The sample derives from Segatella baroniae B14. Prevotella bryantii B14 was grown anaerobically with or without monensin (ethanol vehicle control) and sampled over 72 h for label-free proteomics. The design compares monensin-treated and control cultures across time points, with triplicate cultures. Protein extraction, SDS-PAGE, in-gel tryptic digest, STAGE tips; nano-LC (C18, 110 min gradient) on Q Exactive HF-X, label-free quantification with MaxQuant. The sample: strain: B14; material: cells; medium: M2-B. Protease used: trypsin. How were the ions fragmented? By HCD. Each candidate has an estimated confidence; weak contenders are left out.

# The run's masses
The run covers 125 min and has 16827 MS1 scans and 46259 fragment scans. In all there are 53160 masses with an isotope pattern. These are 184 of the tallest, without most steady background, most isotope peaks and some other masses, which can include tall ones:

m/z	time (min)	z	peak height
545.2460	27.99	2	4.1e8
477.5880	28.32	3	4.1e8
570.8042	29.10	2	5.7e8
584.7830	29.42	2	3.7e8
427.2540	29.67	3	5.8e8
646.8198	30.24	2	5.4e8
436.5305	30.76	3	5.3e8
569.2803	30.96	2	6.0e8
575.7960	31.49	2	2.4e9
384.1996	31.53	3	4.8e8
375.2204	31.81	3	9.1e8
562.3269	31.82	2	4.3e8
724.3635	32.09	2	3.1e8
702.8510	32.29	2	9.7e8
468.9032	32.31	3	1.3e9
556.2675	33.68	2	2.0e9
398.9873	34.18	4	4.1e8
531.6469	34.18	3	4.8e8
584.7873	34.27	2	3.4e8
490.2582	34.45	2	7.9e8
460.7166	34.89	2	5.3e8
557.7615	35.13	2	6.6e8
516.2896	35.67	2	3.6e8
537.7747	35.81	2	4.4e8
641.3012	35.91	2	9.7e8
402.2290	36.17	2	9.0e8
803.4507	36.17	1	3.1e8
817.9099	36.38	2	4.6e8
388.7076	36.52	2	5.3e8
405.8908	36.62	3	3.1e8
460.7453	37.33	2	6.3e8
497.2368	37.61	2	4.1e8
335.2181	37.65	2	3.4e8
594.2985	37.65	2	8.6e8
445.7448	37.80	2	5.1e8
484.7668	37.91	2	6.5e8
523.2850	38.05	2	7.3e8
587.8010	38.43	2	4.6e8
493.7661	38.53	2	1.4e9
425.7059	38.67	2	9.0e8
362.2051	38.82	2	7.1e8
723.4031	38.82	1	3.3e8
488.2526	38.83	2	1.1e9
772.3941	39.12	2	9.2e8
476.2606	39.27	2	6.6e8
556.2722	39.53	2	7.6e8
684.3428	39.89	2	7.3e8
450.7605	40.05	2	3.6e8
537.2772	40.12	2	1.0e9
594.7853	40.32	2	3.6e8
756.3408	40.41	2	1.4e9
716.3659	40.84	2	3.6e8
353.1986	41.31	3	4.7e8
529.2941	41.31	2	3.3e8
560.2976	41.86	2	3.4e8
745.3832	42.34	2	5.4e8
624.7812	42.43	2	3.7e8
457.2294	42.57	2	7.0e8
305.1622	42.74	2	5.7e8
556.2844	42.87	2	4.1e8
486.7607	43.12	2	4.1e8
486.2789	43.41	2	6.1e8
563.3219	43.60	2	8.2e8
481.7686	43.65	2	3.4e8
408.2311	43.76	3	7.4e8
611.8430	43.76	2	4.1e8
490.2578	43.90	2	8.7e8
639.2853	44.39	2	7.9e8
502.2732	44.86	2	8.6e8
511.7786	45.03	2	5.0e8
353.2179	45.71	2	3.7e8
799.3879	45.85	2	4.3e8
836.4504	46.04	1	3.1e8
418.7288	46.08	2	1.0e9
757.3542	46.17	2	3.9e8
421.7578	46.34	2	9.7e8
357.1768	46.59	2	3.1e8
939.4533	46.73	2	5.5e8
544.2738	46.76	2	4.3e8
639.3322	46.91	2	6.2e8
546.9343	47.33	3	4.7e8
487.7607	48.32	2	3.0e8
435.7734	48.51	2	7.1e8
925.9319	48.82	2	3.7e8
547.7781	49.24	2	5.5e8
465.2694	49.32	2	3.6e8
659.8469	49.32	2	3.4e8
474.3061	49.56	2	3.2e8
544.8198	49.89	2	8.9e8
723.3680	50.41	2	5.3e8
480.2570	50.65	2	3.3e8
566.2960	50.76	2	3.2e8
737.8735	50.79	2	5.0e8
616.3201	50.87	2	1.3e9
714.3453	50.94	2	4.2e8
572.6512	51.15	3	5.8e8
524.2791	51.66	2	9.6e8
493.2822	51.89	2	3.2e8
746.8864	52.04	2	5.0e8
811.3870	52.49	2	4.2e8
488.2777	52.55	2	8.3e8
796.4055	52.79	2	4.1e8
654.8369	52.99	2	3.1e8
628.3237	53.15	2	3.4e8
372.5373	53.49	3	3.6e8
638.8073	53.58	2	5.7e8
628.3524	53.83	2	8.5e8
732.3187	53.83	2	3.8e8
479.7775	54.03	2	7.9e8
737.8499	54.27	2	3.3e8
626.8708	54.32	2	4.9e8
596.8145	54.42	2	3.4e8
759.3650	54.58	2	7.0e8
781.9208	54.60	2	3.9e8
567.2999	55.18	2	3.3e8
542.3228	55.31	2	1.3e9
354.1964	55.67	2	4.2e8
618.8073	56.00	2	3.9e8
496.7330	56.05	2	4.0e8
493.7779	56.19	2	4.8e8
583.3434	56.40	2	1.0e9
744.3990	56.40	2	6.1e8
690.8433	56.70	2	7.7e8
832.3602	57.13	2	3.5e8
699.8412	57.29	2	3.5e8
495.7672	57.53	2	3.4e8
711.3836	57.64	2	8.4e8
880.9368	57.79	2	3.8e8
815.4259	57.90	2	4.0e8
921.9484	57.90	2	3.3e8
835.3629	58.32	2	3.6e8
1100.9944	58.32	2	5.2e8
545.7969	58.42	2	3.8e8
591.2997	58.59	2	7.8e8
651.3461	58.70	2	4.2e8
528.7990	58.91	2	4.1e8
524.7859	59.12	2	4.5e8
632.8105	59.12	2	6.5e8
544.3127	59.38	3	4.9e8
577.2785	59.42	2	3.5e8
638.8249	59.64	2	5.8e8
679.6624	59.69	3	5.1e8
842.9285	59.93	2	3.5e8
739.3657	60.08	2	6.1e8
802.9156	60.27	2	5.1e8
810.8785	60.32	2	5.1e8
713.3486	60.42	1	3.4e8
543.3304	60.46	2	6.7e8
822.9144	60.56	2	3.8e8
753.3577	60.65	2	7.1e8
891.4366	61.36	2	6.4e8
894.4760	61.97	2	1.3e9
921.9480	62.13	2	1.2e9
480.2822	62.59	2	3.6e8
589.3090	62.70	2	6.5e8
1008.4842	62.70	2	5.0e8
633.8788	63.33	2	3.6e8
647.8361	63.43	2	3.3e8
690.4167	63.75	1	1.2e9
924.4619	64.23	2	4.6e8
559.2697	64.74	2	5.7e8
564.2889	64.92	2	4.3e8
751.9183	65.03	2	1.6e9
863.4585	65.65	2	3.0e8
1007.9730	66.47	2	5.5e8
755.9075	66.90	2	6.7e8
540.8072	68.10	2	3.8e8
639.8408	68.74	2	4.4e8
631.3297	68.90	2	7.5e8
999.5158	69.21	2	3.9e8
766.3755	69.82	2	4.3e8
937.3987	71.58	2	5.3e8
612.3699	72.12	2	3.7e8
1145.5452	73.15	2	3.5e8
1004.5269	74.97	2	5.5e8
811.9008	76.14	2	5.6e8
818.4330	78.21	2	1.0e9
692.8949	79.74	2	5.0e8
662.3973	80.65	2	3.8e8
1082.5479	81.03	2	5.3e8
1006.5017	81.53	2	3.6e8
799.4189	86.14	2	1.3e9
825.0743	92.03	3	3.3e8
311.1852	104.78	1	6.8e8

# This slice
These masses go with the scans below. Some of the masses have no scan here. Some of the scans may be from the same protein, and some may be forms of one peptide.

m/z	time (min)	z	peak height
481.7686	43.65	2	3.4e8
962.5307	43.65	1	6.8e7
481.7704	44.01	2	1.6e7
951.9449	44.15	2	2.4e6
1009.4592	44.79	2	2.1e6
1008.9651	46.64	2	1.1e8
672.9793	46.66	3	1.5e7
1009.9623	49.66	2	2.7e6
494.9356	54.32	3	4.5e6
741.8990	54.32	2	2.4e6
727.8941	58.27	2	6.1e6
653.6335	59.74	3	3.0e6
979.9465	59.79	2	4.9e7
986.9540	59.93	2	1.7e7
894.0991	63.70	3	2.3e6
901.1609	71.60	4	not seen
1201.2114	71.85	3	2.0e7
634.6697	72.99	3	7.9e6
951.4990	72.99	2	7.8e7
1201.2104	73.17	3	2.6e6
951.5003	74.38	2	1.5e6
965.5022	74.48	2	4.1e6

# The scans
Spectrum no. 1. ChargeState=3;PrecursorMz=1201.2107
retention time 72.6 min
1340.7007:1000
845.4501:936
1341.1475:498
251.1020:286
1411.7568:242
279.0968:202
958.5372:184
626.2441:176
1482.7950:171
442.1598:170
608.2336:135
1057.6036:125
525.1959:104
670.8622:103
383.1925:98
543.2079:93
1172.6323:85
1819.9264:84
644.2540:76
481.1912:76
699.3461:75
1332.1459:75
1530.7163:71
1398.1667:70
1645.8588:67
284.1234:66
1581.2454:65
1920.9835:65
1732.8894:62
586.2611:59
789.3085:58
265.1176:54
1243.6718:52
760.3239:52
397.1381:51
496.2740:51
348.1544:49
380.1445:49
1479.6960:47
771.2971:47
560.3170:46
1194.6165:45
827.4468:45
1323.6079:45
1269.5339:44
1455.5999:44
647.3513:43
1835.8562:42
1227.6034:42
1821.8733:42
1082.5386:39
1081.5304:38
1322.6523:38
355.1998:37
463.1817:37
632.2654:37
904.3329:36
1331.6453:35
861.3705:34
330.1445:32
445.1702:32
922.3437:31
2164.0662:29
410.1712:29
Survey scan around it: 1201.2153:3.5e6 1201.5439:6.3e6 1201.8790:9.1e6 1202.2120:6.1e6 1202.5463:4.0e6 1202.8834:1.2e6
Peptide call: DYYTTYDPESGFNQTSSYAAPADVIPTSHYLK, almost certain
Annotated peaks: 1340.70 [y12] | 845.45 [y7] | 251.10 [a2] | 1411.76 [y13] | 279.10 [b2] | 958.54 [y8] | 626.24 [b5-H2O] | 1482.80 [y14] | 442.16 [b3] | 1057.60 [y9] | 525.20 [b4-H2O] | 670.86 [y12^2] | 383.19 [internal-PADV] | 543.21 [b4] | 1172.63 [y10] | 1819.93 [y17] | 644.25 [b5] | 481.19 [internal-TTYD] | 699.35 [internal-PTSHYL] | 1332.15 [y25-NH3^2] | 1398.17 [y26^2] | 1645.86 [y15] | 284.12 [internal-PAD] | 1920.98 [y18] | 1732.89 [y16] | 586.26 [internal-PTSHY] | 789.31 [b6-H2O] | 265.12 [internal-YT] | 1243.67 [y11] | 496.27 [internal-PADVI] | 380.14 [internal-TYD] | 1479.70 [y27^2] | 560.32 [y4] | 827.45 [y7-H2O] | 647.35 [y5] | 1227.60 [y23^2] | 632.27 [internal-PESGFN] | 904.33 [b7-H2O] | 1331.65 [y25-H2O^2] | 922.34 [b7]

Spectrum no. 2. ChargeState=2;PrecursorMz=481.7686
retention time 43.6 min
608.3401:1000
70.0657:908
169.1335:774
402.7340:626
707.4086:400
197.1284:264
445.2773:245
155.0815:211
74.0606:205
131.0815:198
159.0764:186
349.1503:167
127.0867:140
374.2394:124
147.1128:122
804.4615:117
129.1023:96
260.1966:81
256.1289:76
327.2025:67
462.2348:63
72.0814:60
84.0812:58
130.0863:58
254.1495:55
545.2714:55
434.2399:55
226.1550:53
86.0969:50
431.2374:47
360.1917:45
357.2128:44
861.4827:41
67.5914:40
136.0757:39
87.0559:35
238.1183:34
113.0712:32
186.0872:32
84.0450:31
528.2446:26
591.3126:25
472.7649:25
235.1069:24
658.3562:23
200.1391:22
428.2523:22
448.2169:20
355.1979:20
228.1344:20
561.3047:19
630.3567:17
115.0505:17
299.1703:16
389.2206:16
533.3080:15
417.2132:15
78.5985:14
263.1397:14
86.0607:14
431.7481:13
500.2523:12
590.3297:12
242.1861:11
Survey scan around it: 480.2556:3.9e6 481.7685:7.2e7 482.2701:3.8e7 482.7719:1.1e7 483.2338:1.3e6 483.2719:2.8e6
Peptide call: TGPVYANLK, almost certain
Annotated peaks: 608.34 [y5] | 70.07 [imm. P] | 169.13 [internal-PV-CO] | 402.73 [y7^2] | 707.41 [y6] | 197.13 [internal-PV] | 445.28 [y4] | 155.08 [internal-GP] | 74.06 [a1] | 131.08 [a2] | 159.08 [b2] | 349.15 [internal-YAN] | 127.09 [internal-GP-CO] | 374.24 [y3] | 147.11 [y1] | 804.46 [y7] | 129.10 [y1-H2O] | 260.20 [y2] | 256.13 [b3] | 327.20 [a4] | 462.23 [internal-YANL] | 72.08 [imm. V] | 84.08 [imm. K-NH3] | 130.09 [y1-NH3] | 254.15 [internal-GPV] | 545.27 [internal-PVYAN] | 86.10 [imm. L/I] | 360.19 [internal-PVY] | 357.21 [y3-NH3] | 861.48 [y8] | 136.08 [imm. Y] | 87.06 [imm. N] | 238.12 [b3-H2O] | 186.09 [internal-AN] | 591.31 [y5-NH3] | 472.76 [prec-H2O^2] | 235.11 [internal-YA] | 658.36 [internal-PVYANL] | 428.25 [y4-NH3] | 448.22 [internal-VYAN] | 355.20 [b4] | 228.13 [a3] | 299.17 [internal-ANL] | 417.21 [internal-GPVY] | 263.14 [internal-VY] | 500.25 [b5-H2O] | 242.19 [y2-H2O]

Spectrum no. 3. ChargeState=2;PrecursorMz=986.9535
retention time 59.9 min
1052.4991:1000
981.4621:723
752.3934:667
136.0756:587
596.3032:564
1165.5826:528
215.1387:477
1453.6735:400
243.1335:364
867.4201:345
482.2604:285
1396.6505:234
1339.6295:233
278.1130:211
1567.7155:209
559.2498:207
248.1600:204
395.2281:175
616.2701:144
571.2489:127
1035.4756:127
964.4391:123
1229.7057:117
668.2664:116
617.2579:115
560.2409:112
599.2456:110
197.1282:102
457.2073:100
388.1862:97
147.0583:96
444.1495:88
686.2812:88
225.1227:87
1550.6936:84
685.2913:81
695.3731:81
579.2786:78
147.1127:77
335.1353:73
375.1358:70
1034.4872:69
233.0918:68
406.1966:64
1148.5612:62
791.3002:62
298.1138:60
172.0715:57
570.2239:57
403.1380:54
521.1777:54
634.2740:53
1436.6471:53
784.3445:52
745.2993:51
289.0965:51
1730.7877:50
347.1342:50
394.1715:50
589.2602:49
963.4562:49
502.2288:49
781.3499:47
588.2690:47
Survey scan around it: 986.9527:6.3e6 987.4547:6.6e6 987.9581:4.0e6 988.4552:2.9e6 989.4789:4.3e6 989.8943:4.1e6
Peptide call: ELYNGGC[Propionamide]LANDGVNSFTK, highly likely
Annotated peaks: 1052.50 [y10] | 981.46 [y9] | 752.39 [y7] | 136.08 [imm. Y] | 596.30 [y5] | 1165.58 [y11] | 215.14 [a2] | 1453.67 [y14] | 243.13 [b2] | 867.42 [y8] | 482.26 [y4] | 1396.65 [y13] | 1339.63 [y12] | 278.11 [internal-YN] | 1567.72 [y15] | 559.25 [b5-H2O] | 248.16 [y2] | 395.23 [y3] | 616.27 [b6-H2O] | 1035.48 [y10-NH3] | 964.44 [y9-NH3] | 617.26 [b6-NH3] | 388.19 [b3-H2O] | 225.12 [b2-H2O] | 1550.69 [y15-NH3] | 695.37 [y6] | 579.28 [y5-NH3] | 147.11 [y1] | 335.14 [internal-YNG] | 1034.49 [y10-H2O] | 406.20 [b3] | 1148.56 [y11-NH3] | 791.30 [b7-NH3] | 172.07 [internal-NG] | 403.14 [internal-NGGC[Propionamide]] | 1436.65 [y14-NH3] | 289.10 [internal-GGC[Propionamide]] | 1730.79 [y16] | 963.46 [y9-H2O] | 502.23 [b4-H2O]

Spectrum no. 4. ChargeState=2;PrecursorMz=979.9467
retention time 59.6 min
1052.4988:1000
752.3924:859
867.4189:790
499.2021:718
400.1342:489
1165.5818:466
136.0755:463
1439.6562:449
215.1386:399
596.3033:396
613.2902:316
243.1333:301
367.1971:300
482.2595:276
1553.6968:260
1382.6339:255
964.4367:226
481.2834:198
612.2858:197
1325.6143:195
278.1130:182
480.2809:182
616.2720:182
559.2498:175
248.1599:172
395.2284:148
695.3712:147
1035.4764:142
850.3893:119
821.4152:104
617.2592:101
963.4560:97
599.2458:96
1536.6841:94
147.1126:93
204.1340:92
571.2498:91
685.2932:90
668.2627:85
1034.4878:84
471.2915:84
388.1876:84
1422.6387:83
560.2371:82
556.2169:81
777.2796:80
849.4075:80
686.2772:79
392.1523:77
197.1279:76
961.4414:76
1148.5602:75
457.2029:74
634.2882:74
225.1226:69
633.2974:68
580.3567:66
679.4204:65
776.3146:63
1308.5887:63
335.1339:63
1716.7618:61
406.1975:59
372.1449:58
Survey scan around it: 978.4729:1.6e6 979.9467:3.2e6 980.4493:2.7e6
Against scan 3, the neutral mass is about 14.01 Da lighter. Recurring here: that scan's y3, y4, y5, y6, y7, y8, y10 and y11. Moved by the same mass: that scan's y12 to 1325.61, y13 to 1382.63, y14 to 1439.66, y15 to 1553.70, y16 to 1716.76.
Peptide call: ELYNGGC[Carbamidomethyl]LANDGVNSFTK, almost certain
Annotated peaks: 1052.50 [y10] | 752.39 [y7] | 867.42 [y8] | 1165.58 [y11] | 136.08 [imm. Y] | 1439.66 [y14] | 215.14 [a2] | 596.30 [y5] | 243.13 [b2] | 482.26 [y4] | 1553.70 [y15] | 1382.63 [y13] | 964.44 [y9-NH3] | 1325.61 [y12] | 278.11 [internal-YN] | 616.27 [b6-H2O] | 559.25 [b5-H2O] | 248.16 [y2] | 395.23 [y3] | 695.37 [y6] | 1035.48 [y10-NH3] | 850.39 [y8-NH3] | 617.26 [b6-NH3] | 963.46 [y9-H2O] | 1536.68 [y15-NH3] | 147.11 [y1] | 1034.49 [y10-H2O] | 388.19 [b3-H2O] | 1422.64 [y14-NH3] | 560.24 [b5-NH3] | 777.28 [b7-NH3] | 849.41 [y8-H2O] | 1148.56 [y11-NH3] | 634.29 [b6] | 225.12 [b2-H2O] | 1308.59 [y12-NH3] | 335.13 [internal-YNG] | 1716.76 [y16] | 406.20 [b3]

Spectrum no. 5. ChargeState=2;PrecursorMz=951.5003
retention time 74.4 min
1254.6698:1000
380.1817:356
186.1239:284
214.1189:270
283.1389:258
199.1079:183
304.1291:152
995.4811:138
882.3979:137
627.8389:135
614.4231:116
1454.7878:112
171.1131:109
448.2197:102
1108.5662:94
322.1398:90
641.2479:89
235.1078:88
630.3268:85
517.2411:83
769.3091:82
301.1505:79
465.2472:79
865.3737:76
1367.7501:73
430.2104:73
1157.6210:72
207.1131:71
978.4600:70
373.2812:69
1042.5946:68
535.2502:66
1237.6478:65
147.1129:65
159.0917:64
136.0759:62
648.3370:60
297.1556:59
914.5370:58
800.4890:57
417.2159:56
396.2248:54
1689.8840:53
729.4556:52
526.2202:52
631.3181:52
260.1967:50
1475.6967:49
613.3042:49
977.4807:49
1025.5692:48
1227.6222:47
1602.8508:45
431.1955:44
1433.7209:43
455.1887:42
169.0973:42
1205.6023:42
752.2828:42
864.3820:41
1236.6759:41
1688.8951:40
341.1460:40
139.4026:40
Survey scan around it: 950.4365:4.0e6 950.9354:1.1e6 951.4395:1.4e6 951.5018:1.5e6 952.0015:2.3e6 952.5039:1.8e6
Peptide call: NVSFSLPDQNADQILIK, almost certain
Annotated peaks: 1254.67 [y11] | 186.12 [a2] | 214.12 [b2] | 283.14 [b3-H2O] | 304.13 [internal-SFS-H2O] | 627.84 [y11^2] | 614.42 [y5] | 1454.79 [y13] | 448.22 [b4] | 322.14 [internal-SFS] | 235.11 [internal-SF] | 630.33 [b6-H2O] | 517.24 [b5-H2O] | 301.15 [b3] | 1367.75 [y12] | 430.21 [b4-H2O] | 1157.62 [y10] | 207.11 [internal-SF-CO] | 373.28 [y3] | 1042.59 [y9] | 535.25 [b5] | 1237.65 [y11-NH3] | 147.11 [y1] | 648.34 [b6] | 914.54 [y8] | 800.49 [y7] | 1689.88 [y15+i] | 729.46 [y6] | 260.20 [y2] | 1025.57 [y9-NH3] | 431.20 [b4-NH3] | 455.19 [internal-PDQN] | 1688.90 [y15] | 341.15 [internal-PDQ]

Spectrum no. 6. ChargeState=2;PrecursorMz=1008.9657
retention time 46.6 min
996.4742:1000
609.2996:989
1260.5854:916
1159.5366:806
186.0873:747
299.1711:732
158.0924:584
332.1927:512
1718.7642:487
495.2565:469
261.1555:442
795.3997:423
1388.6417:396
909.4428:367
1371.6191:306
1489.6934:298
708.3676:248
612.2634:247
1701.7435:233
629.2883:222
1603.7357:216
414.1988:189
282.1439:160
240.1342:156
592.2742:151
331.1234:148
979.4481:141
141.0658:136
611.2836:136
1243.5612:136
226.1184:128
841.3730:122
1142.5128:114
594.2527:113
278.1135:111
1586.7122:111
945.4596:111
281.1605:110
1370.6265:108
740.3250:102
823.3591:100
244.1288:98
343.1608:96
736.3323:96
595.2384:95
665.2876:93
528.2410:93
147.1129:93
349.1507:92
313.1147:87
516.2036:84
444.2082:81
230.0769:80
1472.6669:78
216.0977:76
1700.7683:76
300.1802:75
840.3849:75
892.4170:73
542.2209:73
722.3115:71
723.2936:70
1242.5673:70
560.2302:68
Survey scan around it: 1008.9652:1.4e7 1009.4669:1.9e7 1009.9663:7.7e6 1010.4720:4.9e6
Peptide call: NAIDNTQTYSNSVNYANK, almost certain
Annotated peaks: 996.47 [y9] | 609.30 [y5] | 1260.59 [y11] | 1159.54 [y10] | 186.09 [b2] | 299.17 [b3] | 158.09 [a2] | 332.19 [y3] | 1718.76 [y15] | 495.26 [y4] | 261.16 [y2] | 795.40 [y7] | 1388.64 [y12] | 909.44 [y8] | 1371.62 [y12-NH3] | 1489.69 [y13] | 708.37 [y6] | 612.26 [b6-NH3] | 1701.74 [y15-NH3] | 629.29 [b6] | 1603.74 [y14] | 414.20 [b4] | 282.14 [b3-NH3] | 592.27 [y5-NH3] | 331.12 [internal-DNT] | 979.45 [y9-NH3] | 611.28 [b6-H2O] | 1243.56 [y11-NH3] | 841.37 [b8-NH3] | 1142.51 [y10-NH3] | 278.11 [internal-NY] | 1586.71 [y14-NH3] | 281.16 [b3-H2O] | 1370.63 [y12-H2O] | 740.33 [b7-NH3] | 244.13 [y2-NH3] | 343.16 [internal-IDN] | 528.24 [b5] | 147.11 [y1] | 349.15 [internal-NYA] | 313.11 [internal-DNT-H2O] | 444.21 [internal-IDNT] | 230.08 [internal-DN] | 1472.67 [y13-NH3] | 216.10 [internal-NT] | 840.38 [b8-H2O] | 892.42 [y8-NH3] | 1242.57 [y11-H2O]

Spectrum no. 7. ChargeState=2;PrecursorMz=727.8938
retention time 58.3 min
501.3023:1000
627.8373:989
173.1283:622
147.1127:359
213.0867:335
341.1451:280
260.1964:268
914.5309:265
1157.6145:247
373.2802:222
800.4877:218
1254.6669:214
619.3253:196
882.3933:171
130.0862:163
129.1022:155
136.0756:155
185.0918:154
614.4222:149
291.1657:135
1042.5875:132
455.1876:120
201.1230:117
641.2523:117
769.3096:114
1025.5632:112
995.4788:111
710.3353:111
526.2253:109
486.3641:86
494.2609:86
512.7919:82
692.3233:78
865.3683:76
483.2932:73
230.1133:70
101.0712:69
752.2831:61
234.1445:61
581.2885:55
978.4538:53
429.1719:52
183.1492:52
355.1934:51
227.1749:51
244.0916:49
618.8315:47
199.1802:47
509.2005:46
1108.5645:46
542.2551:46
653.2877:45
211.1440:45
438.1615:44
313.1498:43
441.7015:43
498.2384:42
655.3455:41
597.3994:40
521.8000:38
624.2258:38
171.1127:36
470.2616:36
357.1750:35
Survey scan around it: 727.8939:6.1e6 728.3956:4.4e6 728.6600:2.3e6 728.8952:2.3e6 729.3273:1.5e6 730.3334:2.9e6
Against scan 5, this peptide measures about 447.21 Da lighter. Recurring here: that scan's y3, y5, y7, y8, y9, y10, y11 and y11^2. Shifted by that mass: that scan's b6 to 201.12 (b2 here).
Peptide call: SLPDQNADQILIK, almost certain
Annotated peaks: 627.84 [y11^2] | 173.13 [a2] | 147.11 [y1] | 213.09 [internal-PD] | 341.15 [internal-PDQ] | 260.20 [y2] | 914.53 [y8] | 1157.61 [y10] | 373.28 [y3] | 800.49 [y7] | 1254.67 [y11] | 619.33 [y11-NH3^2] | 130.09 [y1-NH3] | 129.10 [y1-H2O] | 185.09 [internal-PD-CO] | 614.42 [y5] | 1042.59 [y9] | 455.19 [internal-PDQN] | 201.12 [b2] | 641.25 [internal-PDQNAD] | 1025.56 [y9-NH3] | 526.23 [internal-PDQNA] | 486.36 [y4] | 512.79 [y9-H2O^2] | 101.07 [imm. Q] | 429.17 [internal-DQNA] | 183.15 [internal-LP-CO] | 227.17 [internal-IL] | 244.09 [internal-DQ] | 618.83 [y11-H2O^2] | 199.18 [internal-IL-CO] | 211.14 [internal-LP] | 597.40 [y5-NH3] | 521.80 [y9^2] | 470.26 [internal-DQIL] | 357.18 [internal-DQI]

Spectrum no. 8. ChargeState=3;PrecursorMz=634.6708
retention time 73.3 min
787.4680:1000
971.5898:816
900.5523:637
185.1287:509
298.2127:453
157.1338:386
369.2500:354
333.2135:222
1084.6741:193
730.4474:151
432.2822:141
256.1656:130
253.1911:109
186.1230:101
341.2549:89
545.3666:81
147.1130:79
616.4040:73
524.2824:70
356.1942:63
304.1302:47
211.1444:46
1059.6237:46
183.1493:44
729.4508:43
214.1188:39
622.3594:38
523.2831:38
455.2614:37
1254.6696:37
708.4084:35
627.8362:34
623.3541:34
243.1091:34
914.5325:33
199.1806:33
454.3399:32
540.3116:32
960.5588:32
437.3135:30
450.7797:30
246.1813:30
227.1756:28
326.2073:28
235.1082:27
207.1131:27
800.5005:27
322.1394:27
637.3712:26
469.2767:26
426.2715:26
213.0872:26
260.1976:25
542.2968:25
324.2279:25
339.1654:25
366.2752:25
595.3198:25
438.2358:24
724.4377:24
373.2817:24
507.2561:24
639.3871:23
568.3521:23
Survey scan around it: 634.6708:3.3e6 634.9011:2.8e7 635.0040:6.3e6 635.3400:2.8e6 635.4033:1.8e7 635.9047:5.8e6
The same neutral mass as scan 5, in a different charge state. Shared peaks include scan 5's b2, y1, y2, y3, y6, y8, y11 and y11^2.
Peptide call: NVSFSLPDQNADQILIK, highly likely
Annotated peaks: 186.12 [a2] | 147.11 [y1] | 729.45 [y6] | 214.12 [b2] | 1254.67 [y11] | 627.84 [y11^2] | 914.53 [y8] | 260.20 [y2] | 373.28 [y3]
Further peaks fit a co-eluting peptide: ALIALGNALVSVK, 2+, precursor 634.90. Ions: 185.13 [b2] | 246.18 [y2] | 298.21 [b3] | 333.21 [y3] | 369.25 [b4] | 432.28 [y4] | 545.37 [y5] | 616.40 [y6] | 724.44 [b8] | 730.45 [y7] | 787.47 [y8] | 900.55 [y9] | 971.59 [y10] | 1084.67 [y11]

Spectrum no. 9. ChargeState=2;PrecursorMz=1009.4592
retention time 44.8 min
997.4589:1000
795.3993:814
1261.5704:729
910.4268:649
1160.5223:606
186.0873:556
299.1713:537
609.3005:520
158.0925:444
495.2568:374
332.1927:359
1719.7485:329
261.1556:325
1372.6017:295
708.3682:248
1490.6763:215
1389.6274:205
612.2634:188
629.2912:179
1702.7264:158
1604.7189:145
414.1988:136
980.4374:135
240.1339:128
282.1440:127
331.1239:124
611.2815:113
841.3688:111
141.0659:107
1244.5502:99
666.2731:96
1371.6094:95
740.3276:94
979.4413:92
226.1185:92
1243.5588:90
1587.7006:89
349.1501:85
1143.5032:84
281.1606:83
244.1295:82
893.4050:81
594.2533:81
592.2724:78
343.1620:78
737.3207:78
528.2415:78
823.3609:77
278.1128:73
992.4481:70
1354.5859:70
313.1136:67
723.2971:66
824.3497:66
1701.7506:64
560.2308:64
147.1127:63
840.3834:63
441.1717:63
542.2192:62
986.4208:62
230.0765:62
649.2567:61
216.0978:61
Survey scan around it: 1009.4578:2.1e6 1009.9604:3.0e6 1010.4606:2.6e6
Compared with scan 6, this peptide measures about 0.99 Da heavier. Shared peaks include scan 6's b6, y1, y2, y3, y4, y5, y6 and y7. Moved by the same mass: that scan's y8 to 910.43, y9 to 997.46, y10 to 1160.52, y11 to 1261.57, y12 to 1389.63.
Peptide call: NAIDNTQTYSN[Deamidated]SVNYANK, highly likely
Annotated peaks: 997.46 [y9] | 795.40 [y7] | 1261.57 [y11] | 910.43 [y8] | 1160.52 [y10] | 186.09 [b2] | 299.17 [b3] | 609.30 [y5] | 158.09 [a2] | 495.26 [y4] | 332.19 [y3] | 1719.75 [y15] | 261.16 [y2] | 1372.60 [y12-NH3] | 708.37 [y6] | 1490.68 [y13] | 1389.63 [y12] | 612.26 [b6-NH3] | 629.29 [b6] | 1702.73 [y15-NH3] | 1604.72 [y14] | 414.20 [b4] | 980.44 [y9-NH3] | 282.14 [b3-NH3] | 331.12 [internal-DNT] | 611.28 [b6-H2O] | 841.37 [b8-NH3] | 1244.55 [y11-NH3] | 1371.61 [y12-H2O] | 740.33 [b7-NH3] | 979.44 [y9-H2O] | 1243.56 [y11-H2O] | 1587.70 [y14-NH3] | 349.15 [internal-NYA] | 1143.50 [y10-NH3] | 281.16 [b3-H2O] | 244.13 [y2-NH3] | 893.41 [y8-NH3] | 592.27 [y5-NH3] | 343.16 [internal-IDN] | 528.24 [b5] | 278.11 [internal-NY] | 313.11 [internal-DNT-H2O] | 1701.75 [y15-H2O] | 147.11 [y1] | 840.38 [b8-H2O] | 230.08 [internal-DN] | 216.10 [internal-NT]

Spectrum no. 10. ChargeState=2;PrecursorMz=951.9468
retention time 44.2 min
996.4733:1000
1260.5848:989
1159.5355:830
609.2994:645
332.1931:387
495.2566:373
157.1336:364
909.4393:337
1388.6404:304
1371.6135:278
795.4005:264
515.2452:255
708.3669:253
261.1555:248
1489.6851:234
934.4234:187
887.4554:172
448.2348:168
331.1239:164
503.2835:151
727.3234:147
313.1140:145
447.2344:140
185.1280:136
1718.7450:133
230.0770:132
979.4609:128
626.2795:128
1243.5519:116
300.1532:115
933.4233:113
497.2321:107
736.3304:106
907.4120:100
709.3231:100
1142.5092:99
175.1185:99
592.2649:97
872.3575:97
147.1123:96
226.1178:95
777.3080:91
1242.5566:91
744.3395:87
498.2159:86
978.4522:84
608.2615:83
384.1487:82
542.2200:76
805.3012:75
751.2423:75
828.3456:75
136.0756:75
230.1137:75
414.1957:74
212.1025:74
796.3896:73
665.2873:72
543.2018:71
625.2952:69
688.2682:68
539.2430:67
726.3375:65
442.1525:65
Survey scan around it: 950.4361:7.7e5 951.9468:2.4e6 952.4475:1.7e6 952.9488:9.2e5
Against scan 6, the neutral mass is about 114.04 Da lighter. The peaks in common include that scan's y7, y8, y9, y10, y11, y12, y13 and y15. Shifted by that mass: scan 6's b3 to 185.13 (b2 here), b4 to 300.15 (b3 here), b5 to 414.20 (b4 here), b6 to 515.25 (b5 here).
Peptide call: AIDNTQTYSNSVNYANK, almost certain
Annotated peaks: 996.47 [y9] | 1260.58 [y11] | 1159.54 [y10] | 609.30 [y5] | 332.19 [y3] | 495.26 [y4] | 157.13 [a2] | 909.44 [y8] | 1388.64 [y12] | 1371.61 [y12-NH3] | 795.40 [y7] | 515.25 [b5] | 708.37 [y6] | 261.16 [y2] | 1489.69 [y13] | 331.12 [internal-DNT] | 727.32 [b7-NH3] | 313.11 [internal-DNT-H2O] | 185.13 [b2] | 1718.75 [y15] | 230.08 [internal-DN] | 626.28 [b6-NH3] | 1243.55 [y11-NH3] | 300.15 [b3] | 497.23 [b5-H2O] | 907.41 [b8] | 1142.51 [y10-NH3] | 592.26 [y5-NH3] | 147.11 [y1] | 498.22 [b5-NH3] | 978.45 [y9-H2O] | 136.08 [imm. Y] | 230.11 [internal-TQ] | 414.20 [b4] | 212.10 [internal-TQ-H2O] | 625.30 [b6-H2O] | 726.34 [b7-H2O]

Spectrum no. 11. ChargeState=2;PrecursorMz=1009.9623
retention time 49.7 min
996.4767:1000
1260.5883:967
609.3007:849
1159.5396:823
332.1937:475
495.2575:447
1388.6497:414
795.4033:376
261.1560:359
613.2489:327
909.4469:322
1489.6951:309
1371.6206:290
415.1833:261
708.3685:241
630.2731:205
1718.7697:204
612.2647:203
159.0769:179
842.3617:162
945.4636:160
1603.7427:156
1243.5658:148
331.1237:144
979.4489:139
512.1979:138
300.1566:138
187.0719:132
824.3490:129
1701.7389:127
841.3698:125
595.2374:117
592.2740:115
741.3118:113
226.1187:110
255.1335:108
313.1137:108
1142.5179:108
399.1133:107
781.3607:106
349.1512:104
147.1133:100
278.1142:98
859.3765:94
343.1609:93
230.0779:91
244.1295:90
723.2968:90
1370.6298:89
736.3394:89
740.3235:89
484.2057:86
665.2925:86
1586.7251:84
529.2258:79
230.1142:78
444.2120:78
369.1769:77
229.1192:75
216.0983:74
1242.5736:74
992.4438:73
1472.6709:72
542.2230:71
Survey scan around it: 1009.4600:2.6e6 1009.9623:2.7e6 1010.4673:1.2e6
Peptide call: N[Deamidated]AIDNTQTYSNSVNYANK at M+1, highly likely
Annotated peaks: 996.48 [y9] | 1260.59 [y11] | 609.30 [y5] | 1159.54 [y10] | 332.19 [y3] | 495.26 [y4] | 1388.65 [y12] | 795.40 [y7] | 261.16 [y2] | 613.25 [b6-NH3] | 909.45 [y8] | 1489.70 [y13] | 1371.62 [y12-NH3] | 415.18 [b4] | 708.37 [y6] | 630.27 [b6] | 1718.77 [y15] | 612.26 [b6-H2O] | 159.08 [a2] | 842.36 [b8-NH3] | 1603.74 [y14] | 1243.57 [y11-NH3] | 331.12 [internal-DNT] | 979.45 [y9-NH3] | 512.20 [b5-NH3] | 300.16 [b3] | 187.07 [b2] | 1701.74 [y15-NH3] | 841.37 [b8-H2O] | 592.27 [y5-NH3] | 741.31 [b7-NH3] | 313.11 [internal-DNT-H2O] | 1142.52 [y10-NH3] | 349.15 [internal-NYA] | 147.11 [y1] | 278.11 [internal-NY] | 859.38 [b8] | 343.16 [internal-IDN] | 230.08 [internal-DN] | 244.13 [y2-NH3] | 1370.63 [y12-H2O] | 736.34 [y13-H2O^2] | 740.32 [b7-H2O] | 1586.73 [y14-NH3] | 529.23 [b5] | 230.11 [internal-TQ] | 444.21 [internal-IDNT] | 229.12 [internal-ID] | 216.10 [internal-NT] | 1242.57 [y11-H2O] | 1472.67 [y13-NH3]

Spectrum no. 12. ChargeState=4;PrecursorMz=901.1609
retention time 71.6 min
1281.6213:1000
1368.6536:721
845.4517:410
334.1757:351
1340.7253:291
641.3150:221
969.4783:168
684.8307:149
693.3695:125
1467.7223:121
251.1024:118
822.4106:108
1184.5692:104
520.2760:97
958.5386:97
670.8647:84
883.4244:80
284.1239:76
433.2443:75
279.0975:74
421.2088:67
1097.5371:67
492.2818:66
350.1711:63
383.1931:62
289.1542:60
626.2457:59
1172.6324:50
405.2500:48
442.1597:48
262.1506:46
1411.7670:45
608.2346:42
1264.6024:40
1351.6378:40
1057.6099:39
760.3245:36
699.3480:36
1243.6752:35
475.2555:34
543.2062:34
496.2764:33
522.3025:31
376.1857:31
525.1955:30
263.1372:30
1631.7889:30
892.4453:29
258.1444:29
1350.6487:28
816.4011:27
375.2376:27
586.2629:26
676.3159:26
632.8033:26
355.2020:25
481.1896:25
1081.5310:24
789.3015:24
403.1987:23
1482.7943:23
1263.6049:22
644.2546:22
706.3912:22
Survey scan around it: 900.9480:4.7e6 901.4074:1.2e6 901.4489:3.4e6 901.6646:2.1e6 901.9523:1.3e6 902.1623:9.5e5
Same neutral mass as scan 1, in a different charge state. Shared peaks include scan 1's y8, y9, y10, y11, y12, y12^2, y13 and y14.
Peptide call: DYYTTYDPESGFNQTSSYAAPADVIPTSHYLK, highly likely
Annotated peaks: 845.45 [y7] | 1340.73 [y12] | 251.10 [a2] | 958.54 [y8] | 670.86 [y12^2] | 284.12 [internal-PAD] | 279.10 [b2] | 383.19 [internal-PADV] | 626.25 [b5-H2O] | 1172.63 [y10] | 405.25 [y3-H2O] | 442.16 [b3] | 1411.77 [y13] | 1057.61 [y9] | 699.35 [internal-PTSHYL] | 1243.68 [y11] | 543.21 [b4] | 496.28 [internal-PADVI] | 525.20 [b4-H2O] | 586.26 [internal-PTSHY] | 481.19 [internal-TTYD] | 789.30 [b6-H2O] | 403.20 [internal-YAAP] | 1482.79 [y14] | 644.25 [b5] | 706.39 [y13^2]
Further peaks fit a co-eluting peptide: GIYVSPSQFEGNFISR, 2+, precursor 900.95. Ions: 262.15 [y2] | 334.18 [b3] | 375.24 [y3] | 433.24 [b4] | 520.28 [b5] | 522.30 [y4] | 693.37 [y6] | 822.41 [y7] | 969.48 [y8] | 1097.54 [y9] | 1184.57 [y10] | 1281.62 [y11] | 1368.65 [y12] | 1467.72 [y13]

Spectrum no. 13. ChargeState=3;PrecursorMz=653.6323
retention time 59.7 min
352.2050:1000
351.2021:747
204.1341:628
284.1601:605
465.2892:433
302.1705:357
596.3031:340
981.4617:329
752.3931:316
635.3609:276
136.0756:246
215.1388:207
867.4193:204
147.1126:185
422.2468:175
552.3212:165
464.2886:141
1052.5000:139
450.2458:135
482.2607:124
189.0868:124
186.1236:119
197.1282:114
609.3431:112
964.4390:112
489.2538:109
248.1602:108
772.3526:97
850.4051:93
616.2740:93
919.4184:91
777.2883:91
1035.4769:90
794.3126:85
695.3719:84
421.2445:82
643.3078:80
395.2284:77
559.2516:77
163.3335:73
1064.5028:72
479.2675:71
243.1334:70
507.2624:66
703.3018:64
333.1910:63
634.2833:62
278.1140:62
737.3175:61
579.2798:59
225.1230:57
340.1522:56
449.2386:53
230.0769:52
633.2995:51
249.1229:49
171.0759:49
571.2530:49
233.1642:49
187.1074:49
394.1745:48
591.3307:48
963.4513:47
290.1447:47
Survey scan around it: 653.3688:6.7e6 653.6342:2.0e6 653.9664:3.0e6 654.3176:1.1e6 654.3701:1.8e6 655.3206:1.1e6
The same neutral mass as scan 4, at another charge and at about the same time. The peaks in common include that scan's y2, y3, y4, y5, y6, y7, y8 and y10.
Peptide call: ELYNGGC[Carbamidomethyl]LANDGVNSFTK, almost certain
Annotated peaks: 596.30 [y5] | 981.46 [y9] | 752.39 [y7] | 136.08 [imm. Y] | 215.14 [a2] | 867.42 [y8] | 147.11 [y1] | 1052.50 [y10] | 482.26 [y4] | 964.44 [y9-NH3] | 248.16 [y2] | 616.27 [b6-H2O] | 777.29 [b7-NH3] | 1035.48 [y10-NH3] | 794.31 [b7] | 695.37 [y6] | 395.23 [y3] | 559.25 [b5-H2O] | 243.13 [b2] | 634.28 [b6] | 579.28 [y5-NH3] | 225.12 [b2-H2O] | 963.45 [y9-H2O] | 290.14 [y5-NH3^2]

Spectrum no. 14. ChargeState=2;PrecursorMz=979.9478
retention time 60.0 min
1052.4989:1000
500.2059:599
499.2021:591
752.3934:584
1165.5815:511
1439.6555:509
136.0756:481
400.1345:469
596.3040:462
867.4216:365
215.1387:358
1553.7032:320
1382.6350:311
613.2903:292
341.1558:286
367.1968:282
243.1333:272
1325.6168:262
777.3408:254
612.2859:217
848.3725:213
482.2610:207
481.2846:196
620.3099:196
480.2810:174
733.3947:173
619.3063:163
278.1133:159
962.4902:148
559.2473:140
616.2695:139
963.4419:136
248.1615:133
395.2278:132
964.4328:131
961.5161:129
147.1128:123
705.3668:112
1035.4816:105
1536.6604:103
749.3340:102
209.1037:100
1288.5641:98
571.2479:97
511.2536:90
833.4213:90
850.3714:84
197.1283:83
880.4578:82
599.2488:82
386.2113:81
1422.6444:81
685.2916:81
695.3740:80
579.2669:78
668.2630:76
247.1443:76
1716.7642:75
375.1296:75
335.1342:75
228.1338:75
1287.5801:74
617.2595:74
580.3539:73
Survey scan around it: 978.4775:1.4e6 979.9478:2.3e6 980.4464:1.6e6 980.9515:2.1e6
Same precursor as scan 4 and at about the same time. Shared peaks include that scan's y8, y10, y11, y12, y13, y14, y15 and y16.
Peptide call: ELYNGGC[Carbamidomethyl]LANDGVNSFTK, almost certain
Annotated peaks: 1052.50 [y10] | 752.39 [y7] | 1165.58 [y11] | 1439.66 [y14] | 136.08 [imm. Y] | 596.30 [y5] | 867.42 [y8] | 215.14 [a2] | 1553.70 [y15] | 1382.64 [y13] | 243.13 [b2] | 1325.62 [y12] | 482.26 [y4] | 278.11 [internal-YN] | 559.25 [b5-H2O] | 616.27 [b6-H2O] | 248.16 [y2] | 395.23 [y3] | 964.43 [y9-NH3] | 147.11 [y1] | 1035.48 [y10-NH3] | 1536.66 [y15-NH3] | 850.37 [y16-NH3^2] | 1422.64 [y14-NH3] | 695.37 [y6] | 1716.76 [y16] | 335.13 [internal-YNG] | 617.26 [b6-NH3]

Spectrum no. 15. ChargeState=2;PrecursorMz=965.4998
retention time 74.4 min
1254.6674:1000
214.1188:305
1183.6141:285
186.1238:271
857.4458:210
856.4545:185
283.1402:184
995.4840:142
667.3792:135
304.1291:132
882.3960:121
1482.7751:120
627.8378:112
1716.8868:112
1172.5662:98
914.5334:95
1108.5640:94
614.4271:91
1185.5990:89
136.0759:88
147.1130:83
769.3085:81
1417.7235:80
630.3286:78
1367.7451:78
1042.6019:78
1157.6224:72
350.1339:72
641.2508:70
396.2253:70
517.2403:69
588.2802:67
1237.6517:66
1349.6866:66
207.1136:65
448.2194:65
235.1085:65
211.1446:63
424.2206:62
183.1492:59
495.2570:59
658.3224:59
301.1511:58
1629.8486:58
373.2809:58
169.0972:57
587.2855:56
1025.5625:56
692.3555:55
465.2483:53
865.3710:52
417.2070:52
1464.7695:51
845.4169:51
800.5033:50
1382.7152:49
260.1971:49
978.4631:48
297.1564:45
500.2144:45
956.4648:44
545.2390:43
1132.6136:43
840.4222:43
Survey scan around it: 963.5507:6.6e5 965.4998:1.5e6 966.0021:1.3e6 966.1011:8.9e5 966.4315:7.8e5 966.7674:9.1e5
Compared with scan 8, the neutral mass is about 27.99 Da heavier. Recurring here: scan 8's b2, y1, y2, y3, y8, y11 and y11^2.
Peptide call: NVSFS[Formyl]LPDQNADQILIK, highly likely
Annotated peaks: 1254.67 [y11] | 214.12 [b2] | 186.12 [a2] | 283.14 [b3-H2O] | 1482.78 [y13] | 627.84 [y11^2] | 1716.89 [y15] | 914.53 [y8] | 614.43 [y5] | 147.11 [y1] | 1367.75 [y12] | 1042.60 [y9] | 1157.62 [y10] | 350.13 [internal-SFS[Formyl]] | 641.25 [internal-PDQNAD] | 1237.65 [y11-NH3] | 207.11 [internal-SF-CO] | 448.22 [b4] | 235.11 [internal-SF] | 211.14 [internal-LP] | 183.15 [internal-LP-CO] | 658.32 [b6-H2O] | 301.15 [b3] | 1629.85 [y14] | 373.28 [y3] | 1025.56 [y9-NH3] | 1464.77 [y13-H2O] | 260.20 [y2] | 545.24 [b5-H2O]

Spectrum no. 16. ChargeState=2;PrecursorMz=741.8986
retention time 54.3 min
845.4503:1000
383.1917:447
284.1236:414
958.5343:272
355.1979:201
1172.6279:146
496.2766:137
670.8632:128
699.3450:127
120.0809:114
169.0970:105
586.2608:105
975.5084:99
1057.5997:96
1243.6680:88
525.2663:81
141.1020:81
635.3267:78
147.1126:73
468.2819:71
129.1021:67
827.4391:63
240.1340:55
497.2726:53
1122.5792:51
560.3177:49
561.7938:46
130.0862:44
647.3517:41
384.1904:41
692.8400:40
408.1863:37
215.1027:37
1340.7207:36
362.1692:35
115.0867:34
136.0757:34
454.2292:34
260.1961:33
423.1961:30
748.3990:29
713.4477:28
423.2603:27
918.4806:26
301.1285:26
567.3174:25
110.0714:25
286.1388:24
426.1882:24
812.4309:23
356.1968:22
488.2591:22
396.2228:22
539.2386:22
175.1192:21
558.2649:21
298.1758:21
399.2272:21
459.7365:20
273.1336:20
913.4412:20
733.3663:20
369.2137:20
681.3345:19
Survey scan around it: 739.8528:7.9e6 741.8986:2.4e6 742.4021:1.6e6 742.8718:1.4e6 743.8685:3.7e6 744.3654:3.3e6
Compared with scan 1, this peptide measures about 2118.83 Da lighter. Recurring here: that scan's y5, y7, y8, y9, y10, y11, y12 and y12^2.
Peptide call: AAPADVIPTSHYLK, almost certain
Annotated peaks: 845.45 [y7] | 383.19 [internal-PADV] | 284.12 [internal-PAD] | 958.53 [y8] | 1172.63 [y10] | 496.28 [internal-PADVI] | 670.86 [y12^2] | 699.35 [internal-PTSHYL] | 169.10 [internal-AP] | 586.26 [internal-PTSHY] | 1057.60 [y9] | 1243.67 [y11] | 525.27 [b6] | 141.10 [internal-AP-CO] | 147.11 [y1] | 129.10 [y1-H2O] | 827.44 [y7-H2O] | 240.13 [b3] | 497.27 [a6] | 560.32 [y4] | 130.09 [y1-NH3] | 647.35 [y5] | 408.19 [b5-H2O] | 215.10 [internal-DV] | 1340.72 [y12] | 115.09 [a2] | 136.08 [imm. Y] | 260.20 [y2] | 423.20 [internal-PTSH] | 748.40 [y6] | 423.26 [y3] | 301.13 [internal-HY] | 110.07 [imm. H] | 286.14 [internal-ADV] | 273.13 [internal-HY-CO]

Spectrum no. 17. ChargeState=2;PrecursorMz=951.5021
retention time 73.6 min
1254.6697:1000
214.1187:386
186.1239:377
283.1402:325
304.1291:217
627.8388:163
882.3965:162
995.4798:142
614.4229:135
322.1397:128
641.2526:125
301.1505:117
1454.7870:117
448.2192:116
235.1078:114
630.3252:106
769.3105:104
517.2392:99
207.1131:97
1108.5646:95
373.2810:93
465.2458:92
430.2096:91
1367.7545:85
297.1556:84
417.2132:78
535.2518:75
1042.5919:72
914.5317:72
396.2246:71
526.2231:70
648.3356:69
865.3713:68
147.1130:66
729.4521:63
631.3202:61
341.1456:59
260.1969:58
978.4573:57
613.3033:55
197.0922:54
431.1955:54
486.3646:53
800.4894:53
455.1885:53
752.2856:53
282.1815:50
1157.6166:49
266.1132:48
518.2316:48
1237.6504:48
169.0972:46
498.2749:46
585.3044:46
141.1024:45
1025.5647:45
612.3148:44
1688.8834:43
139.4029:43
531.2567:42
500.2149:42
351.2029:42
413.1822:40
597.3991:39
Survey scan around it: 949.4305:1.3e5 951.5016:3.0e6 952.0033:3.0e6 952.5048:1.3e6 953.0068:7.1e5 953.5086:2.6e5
The same neutral mass as scan 8, in a different charge state and at about the same time. The peaks in common include that scan's b2, y1, y2, y3, y6, y8, y11 and y11^2.
Peptide call: NVSFSLPDQNADQILIK, almost certain
Annotated peaks: 1254.67 [y11] | 214.12 [b2] | 186.12 [a2] | 283.14 [b3-H2O] | 304.13 [internal-SFS-H2O] | 627.84 [y11^2] | 614.42 [y5] | 322.14 [internal-SFS] | 641.25 [internal-PDQNAD] | 301.15 [b3] | 1454.79 [y13] | 448.22 [b4] | 235.11 [internal-SF] | 630.33 [b6-H2O] | 517.24 [b5-H2O] | 207.11 [internal-SF-CO] | 373.28 [y3] | 430.21 [b4-H2O] | 1367.75 [y12] | 535.25 [b5] | 1042.59 [y9] | 914.53 [y8] | 526.22 [internal-PDQNA] | 648.34 [b6] | 147.11 [y1] | 729.45 [y6] | 341.15 [internal-PDQ] | 260.20 [y2] | 197.09 [b2-NH3] | 431.20 [b4-NH3] | 486.36 [y4] | 800.49 [y7] | 455.19 [internal-PDQN] | 1157.62 [y10] | 1237.65 [y11-NH3] | 1025.56 [y9-NH3] | 1688.88 [y15] | 597.40 [y5-NH3]

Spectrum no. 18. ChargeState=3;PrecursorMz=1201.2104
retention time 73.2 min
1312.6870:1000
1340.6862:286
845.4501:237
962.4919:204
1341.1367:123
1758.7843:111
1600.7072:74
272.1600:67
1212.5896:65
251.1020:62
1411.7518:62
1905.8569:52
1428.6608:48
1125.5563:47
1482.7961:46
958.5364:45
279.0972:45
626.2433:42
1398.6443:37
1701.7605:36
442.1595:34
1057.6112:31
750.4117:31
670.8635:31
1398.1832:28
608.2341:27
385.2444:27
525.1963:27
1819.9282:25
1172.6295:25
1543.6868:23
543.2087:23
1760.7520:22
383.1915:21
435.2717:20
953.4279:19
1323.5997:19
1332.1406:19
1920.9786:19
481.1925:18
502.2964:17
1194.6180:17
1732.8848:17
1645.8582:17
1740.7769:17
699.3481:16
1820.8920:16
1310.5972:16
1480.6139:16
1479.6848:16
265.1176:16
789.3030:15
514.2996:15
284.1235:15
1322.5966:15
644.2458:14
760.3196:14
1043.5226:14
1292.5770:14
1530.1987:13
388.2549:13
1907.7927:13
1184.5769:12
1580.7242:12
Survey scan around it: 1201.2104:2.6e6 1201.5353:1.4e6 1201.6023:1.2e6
The same precursor as scan 1. Shared peaks include that scan's y12^2, y13, y14, y15, y16, y17, y18 and y27^2.
Peptide call: DYYTTYDPESGFNQTSSYAAPADVIPTSHYLK, almost certain
Annotated peaks: 845.45 [y7] | 251.10 [a2] | 1411.75 [y13] | 1482.80 [y14] | 958.54 [y8] | 279.10 [b2] | 626.24 [b5-H2O] | 442.16 [b3] | 1057.61 [y9] | 670.86 [y12^2] | 525.20 [b4-H2O] | 1819.93 [y17] | 1172.63 [y10] | 543.21 [b4] | 383.19 [internal-PADV] | 1332.14 [y25-NH3^2] | 1920.98 [y18] | 481.19 [internal-TTYD] | 1732.88 [y16] | 1645.86 [y15] | 699.35 [internal-PTSHYL] | 1479.68 [y27^2] | 789.30 [b6-H2O] | 284.12 [internal-PAD] | 644.25 [b5] | 1530.20 [y28^2] | 1580.72 [y29^2]

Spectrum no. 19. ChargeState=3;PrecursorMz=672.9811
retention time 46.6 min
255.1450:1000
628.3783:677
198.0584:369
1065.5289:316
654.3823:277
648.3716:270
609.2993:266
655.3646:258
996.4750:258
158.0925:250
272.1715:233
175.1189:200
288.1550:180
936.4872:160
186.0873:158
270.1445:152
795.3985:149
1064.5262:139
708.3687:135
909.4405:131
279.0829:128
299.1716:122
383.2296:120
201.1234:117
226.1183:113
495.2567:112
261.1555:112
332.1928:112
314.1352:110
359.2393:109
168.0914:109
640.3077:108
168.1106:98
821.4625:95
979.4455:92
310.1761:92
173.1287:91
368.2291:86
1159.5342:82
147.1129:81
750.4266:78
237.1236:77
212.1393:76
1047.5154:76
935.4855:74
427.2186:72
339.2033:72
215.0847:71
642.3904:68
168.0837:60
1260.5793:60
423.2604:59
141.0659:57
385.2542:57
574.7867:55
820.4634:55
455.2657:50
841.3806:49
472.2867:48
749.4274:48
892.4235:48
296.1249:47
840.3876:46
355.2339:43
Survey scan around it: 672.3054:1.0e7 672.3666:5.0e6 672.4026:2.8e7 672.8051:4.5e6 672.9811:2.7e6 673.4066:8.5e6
The same neutral mass as scan 6, in a different charge state and at about the same time. Recurring here: scan 6's y4, y5, y6, y7, y8, y9, y10 and y11.
Peptide call: NAIDNTQTYSNSVNYANK, almost certain
Annotated peaks: 609.30 [y5] | 996.48 [y9] | 158.09 [a2] | 186.09 [b2] | 795.40 [y7] | 708.37 [y6] | 909.44 [y8] | 299.17 [b3] | 495.26 [y4] | 261.16 [y2] | 332.19 [y3] | 979.45 [y9-NH3] | 1159.53 [y10] | 147.11 [y1] | 1260.58 [y11] | 892.42 [y8-NH3] | 840.39 [b8-H2O]
Further peaks fit a co-eluting peptide: M[Oxidation]MEDATPQLYK, 2+, precursor 671.80. Ions: 279.08 [b2] | 310.18 [y2] | 423.26 [y3] | 648.37 [y5] | 935.49 [y8] | 1064.53 [y9]

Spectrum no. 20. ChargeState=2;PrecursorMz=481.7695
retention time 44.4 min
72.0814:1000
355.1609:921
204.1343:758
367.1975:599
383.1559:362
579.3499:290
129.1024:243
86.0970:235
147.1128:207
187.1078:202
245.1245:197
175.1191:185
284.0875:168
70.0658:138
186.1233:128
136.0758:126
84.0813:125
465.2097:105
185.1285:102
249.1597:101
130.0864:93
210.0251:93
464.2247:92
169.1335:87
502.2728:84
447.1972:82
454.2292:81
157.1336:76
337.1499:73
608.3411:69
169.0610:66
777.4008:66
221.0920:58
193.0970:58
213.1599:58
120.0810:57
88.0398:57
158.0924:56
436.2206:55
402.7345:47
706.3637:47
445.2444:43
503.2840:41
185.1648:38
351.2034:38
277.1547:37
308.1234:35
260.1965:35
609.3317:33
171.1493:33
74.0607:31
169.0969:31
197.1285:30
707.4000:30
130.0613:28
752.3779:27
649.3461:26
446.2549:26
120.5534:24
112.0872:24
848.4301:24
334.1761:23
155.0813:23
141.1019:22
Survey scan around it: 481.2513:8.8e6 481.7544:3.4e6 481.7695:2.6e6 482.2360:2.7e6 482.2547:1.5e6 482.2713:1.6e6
Same precursor as scan 2. Shared peaks include that scan's y1, y2, y5 and y7^2.
Peptide call: TGPVYANLK, almost certain
Annotated peaks: 72.08 [imm. V] | 129.10 [y1-H2O] | 86.10 [imm. L/I] | 147.11 [y1] | 70.07 [imm. P] | 136.08 [imm. Y] | 84.08 [imm. K-NH3] | 130.09 [y1-NH3] | 608.34 [y5] | 402.73 [y7^2] | 260.20 [y2] | 74.06 [a1] | 334.18 [internal-VYA]

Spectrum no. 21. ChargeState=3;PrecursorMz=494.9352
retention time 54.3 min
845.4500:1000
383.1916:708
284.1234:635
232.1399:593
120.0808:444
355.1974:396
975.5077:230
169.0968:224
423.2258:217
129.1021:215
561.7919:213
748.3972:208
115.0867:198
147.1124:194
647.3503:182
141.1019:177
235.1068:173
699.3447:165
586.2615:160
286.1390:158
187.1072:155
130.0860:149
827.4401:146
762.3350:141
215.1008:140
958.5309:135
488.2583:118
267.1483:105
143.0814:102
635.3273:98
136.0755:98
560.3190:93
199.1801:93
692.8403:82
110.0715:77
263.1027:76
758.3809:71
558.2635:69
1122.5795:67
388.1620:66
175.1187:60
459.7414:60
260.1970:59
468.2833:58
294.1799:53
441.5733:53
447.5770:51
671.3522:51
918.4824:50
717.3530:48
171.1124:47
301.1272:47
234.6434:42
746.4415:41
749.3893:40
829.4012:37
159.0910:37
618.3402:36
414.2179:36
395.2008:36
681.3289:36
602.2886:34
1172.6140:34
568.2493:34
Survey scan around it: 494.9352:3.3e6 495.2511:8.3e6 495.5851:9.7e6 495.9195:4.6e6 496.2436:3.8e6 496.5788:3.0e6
Same neutral mass as scan 16, in a different charge state and at about the same time. The peaks in common include that scan's y1, y2, y4, y5, y6, y7 and y8.
Peptide call: AAPADVIPTSHYLK, almost certain
Annotated peaks: 845.45 [y7] | 383.19 [internal-PADV] | 284.12 [internal-PAD] | 423.23 [y7^2] | 129.10 [y1-H2O] | 748.40 [y6] | 115.09 [a2] | 147.11 [y1] | 647.35 [y5] | 699.34 [internal-PTSHYL] | 586.26 [internal-PTSHY] | 286.14 [internal-ADV] | 130.09 [y1-NH3] | 827.44 [y7-H2O] | 958.53 [y8] | 143.08 [b2] | 136.08 [imm. Y] | 560.32 [y4] | 110.07 [imm. H] | 388.16 [internal-SHY] | 260.20 [y2] | 447.58 [y12^3]

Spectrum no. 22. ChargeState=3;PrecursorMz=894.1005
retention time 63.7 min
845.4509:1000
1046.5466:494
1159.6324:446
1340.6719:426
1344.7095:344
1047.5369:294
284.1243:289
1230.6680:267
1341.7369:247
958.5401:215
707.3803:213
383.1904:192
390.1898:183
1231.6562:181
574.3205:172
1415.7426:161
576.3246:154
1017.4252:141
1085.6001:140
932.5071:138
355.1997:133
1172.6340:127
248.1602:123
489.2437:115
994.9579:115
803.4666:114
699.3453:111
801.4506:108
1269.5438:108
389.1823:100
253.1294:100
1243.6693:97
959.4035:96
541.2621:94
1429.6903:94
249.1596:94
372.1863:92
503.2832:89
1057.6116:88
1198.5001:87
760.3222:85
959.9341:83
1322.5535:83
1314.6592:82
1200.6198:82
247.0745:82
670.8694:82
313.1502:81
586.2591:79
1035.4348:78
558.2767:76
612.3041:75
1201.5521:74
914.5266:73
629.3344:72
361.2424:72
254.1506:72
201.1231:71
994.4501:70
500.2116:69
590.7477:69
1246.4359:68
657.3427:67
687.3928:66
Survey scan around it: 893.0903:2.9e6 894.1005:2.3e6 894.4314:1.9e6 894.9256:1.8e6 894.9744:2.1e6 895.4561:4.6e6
Against scan 18, the neutral mass is about 921.33 Da lighter. The peaks in common include scan 18's y7, y8, y9, y10 and y12^2.
Peptide call: PESGFNQTSSYAAPADVIPTSHYLK, highly likely
Annotated peaks: 845.45 [y7] | 284.12 [internal-PAD] | 958.54 [y8] | 383.19 [internal-PADV] | 1017.43 [b10-H2O] | 1172.63 [y10] | 699.35 [internal-PTSHYL] | 1269.54 [b12] | 1243.67 [y11] | 1057.61 [y9] | 1198.50 [b11] | 760.32 [b7] | 1322.55 [b13-H2O] | 670.87 [y12^2] | 586.26 [internal-PTSHY] | 1035.43 [b10] | 629.33 [y5-H2O] | 500.21 [b5-H2O]

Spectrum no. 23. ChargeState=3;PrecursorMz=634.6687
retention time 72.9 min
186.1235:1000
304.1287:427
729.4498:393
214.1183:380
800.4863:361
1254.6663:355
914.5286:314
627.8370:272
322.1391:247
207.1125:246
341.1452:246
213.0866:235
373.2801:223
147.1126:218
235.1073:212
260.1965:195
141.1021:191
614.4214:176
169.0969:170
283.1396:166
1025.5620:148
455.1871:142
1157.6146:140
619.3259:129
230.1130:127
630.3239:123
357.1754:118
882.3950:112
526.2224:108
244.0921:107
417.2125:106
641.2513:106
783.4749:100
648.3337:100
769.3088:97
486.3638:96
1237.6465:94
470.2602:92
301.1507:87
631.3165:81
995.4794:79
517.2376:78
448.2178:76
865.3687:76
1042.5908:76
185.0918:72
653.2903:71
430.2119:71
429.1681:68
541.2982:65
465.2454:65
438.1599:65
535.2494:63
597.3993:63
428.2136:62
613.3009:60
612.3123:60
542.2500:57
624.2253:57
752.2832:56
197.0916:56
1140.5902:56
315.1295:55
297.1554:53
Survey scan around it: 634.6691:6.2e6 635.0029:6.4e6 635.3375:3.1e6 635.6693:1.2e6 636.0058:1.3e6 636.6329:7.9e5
The same neutral mass as scan 5, at another charge. Recurring here: scan 5's y5, y6, y7, y8, y9, y10, y11 and y11^2.
Peptide call: NVSFSLPDQNADQILIK, almost certain
Annotated peaks: 186.12 [a2] | 304.13 [internal-SFS-H2O] | 729.45 [y6] | 214.12 [b2] | 800.49 [y7] | 1254.67 [y11] | 914.53 [y8] | 627.84 [y11^2] | 322.14 [internal-SFS] | 207.11 [internal-SF-CO] | 341.15 [internal-PDQ] | 213.09 [internal-PD] | 373.28 [y3] | 147.11 [y1] | 235.11 [internal-SF] | 260.20 [y2] | 614.42 [y5] | 283.14 [b3-H2O] | 1025.56 [y9-NH3] | 455.19 [internal-PDQN] | 1157.61 [y10] | 619.33 [y11-NH3^2] | 630.32 [b6-H2O] | 357.18 [internal-DQI] | 526.22 [internal-PDQNA] | 244.09 [internal-DQ] | 641.25 [internal-PDQNAD] | 648.33 [b6] | 486.36 [y4] | 1237.65 [y11-NH3] | 470.26 [internal-DQIL] | 301.15 [b3] | 517.24 [b5-H2O] | 448.22 [b4] | 1042.59 [y9] | 185.09 [internal-PD-CO] | 430.21 [b4-H2O] | 535.25 [b5] | 597.40 [y5-NH3] | 428.21 [internal-ADQI] | 197.09 [b2-NH3] | 1140.59 [y10-NH3] | 315.13 [internal-ADQ]

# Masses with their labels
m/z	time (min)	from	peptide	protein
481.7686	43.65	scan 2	TGPVYANLK	Uncharacterized protein (D8DUF4)
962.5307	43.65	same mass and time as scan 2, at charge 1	TGPVYANLK	Uncharacterized protein (D8DUF4)
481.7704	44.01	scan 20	TGPVYANLK	Uncharacterized protein (D8DUF4)
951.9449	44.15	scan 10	AIDNTQTYSNSVNYANK	Uncharacterized protein (D8DUF4)
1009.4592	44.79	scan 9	NAIDNTQTYSN[Deamidated]SVNYANK	Uncharacterized protein (D8DUF4)
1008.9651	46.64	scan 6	NAIDNTQTYSNSVNYANK	Uncharacterized protein (D8DUF4)
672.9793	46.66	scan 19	NAIDNTQTYSNSVNYANK	Uncharacterized protein (D8DUF4)
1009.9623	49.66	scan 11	N[Deamidated]AIDNTQTYSNSVNYANK at M+1	Uncharacterized protein (D8DUF4)
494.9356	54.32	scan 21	AAPADVIPTSHYLK	Uncharacterized protein (D8DUF4)
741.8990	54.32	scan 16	AAPADVIPTSHYLK	Uncharacterized protein (D8DUF4)
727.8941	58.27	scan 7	SLPDQNADQILIK	Uncharacterized protein (D8DUF4)
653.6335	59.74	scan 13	ELYNGGC[Carbamidomethyl]LANDGVNSFTK	Uncharacterized protein (D8DUF4)
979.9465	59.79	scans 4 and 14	ELYNGGC[Carbamidomethyl]LANDGVNSFTK	Uncharacterized protein (D8DUF4)
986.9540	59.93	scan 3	ELYNGGC[Propionamide]LANDGVNSFTK	Uncharacterized protein (D8DUF4)
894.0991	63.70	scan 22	PESGFNQTSSYAAPADVIPTSHYLK	Uncharacterized protein (D8DUF4)
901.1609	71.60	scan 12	DYYTTYDPESGFNQTSSYAAPADVIPTSHYLK	Uncharacterized protein (D8DUF4)
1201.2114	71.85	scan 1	DYYTTYDPESGFNQTSSYAAPADVIPTSHYLK	Uncharacterized protein (D8DUF4)
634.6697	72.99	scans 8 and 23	NVSFSLPDQNADQILIK	Uncharacterized protein (D8DUF4)
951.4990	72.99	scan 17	NVSFSLPDQNADQILIK	Uncharacterized protein (D8DUF4)
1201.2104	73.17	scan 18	DYYTTYDPESGFNQTSSYAAPADVIPTSHYLK	Uncharacterized protein (D8DUF4)
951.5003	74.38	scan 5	NVSFSLPDQNADQILIK	Uncharacterized protein (D8DUF4)
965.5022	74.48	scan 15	NVSFS[Formyl]LPDQNADQILIK	Uncharacterized protein (D8DUF4)

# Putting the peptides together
- Scans 1, 2, 3, 4, 5, 6, 7, 8, 9, 10, 11, 12, 13, 14, 15, 16, 17, 18, 19, 20, 21, 22 and 23: 9 peptides of Uncharacterized protein (PBR_0434, D8DUF4, Segatella baroniae). These scans cover residues 48-82, 157-206 and 252-260 of its 375 residues.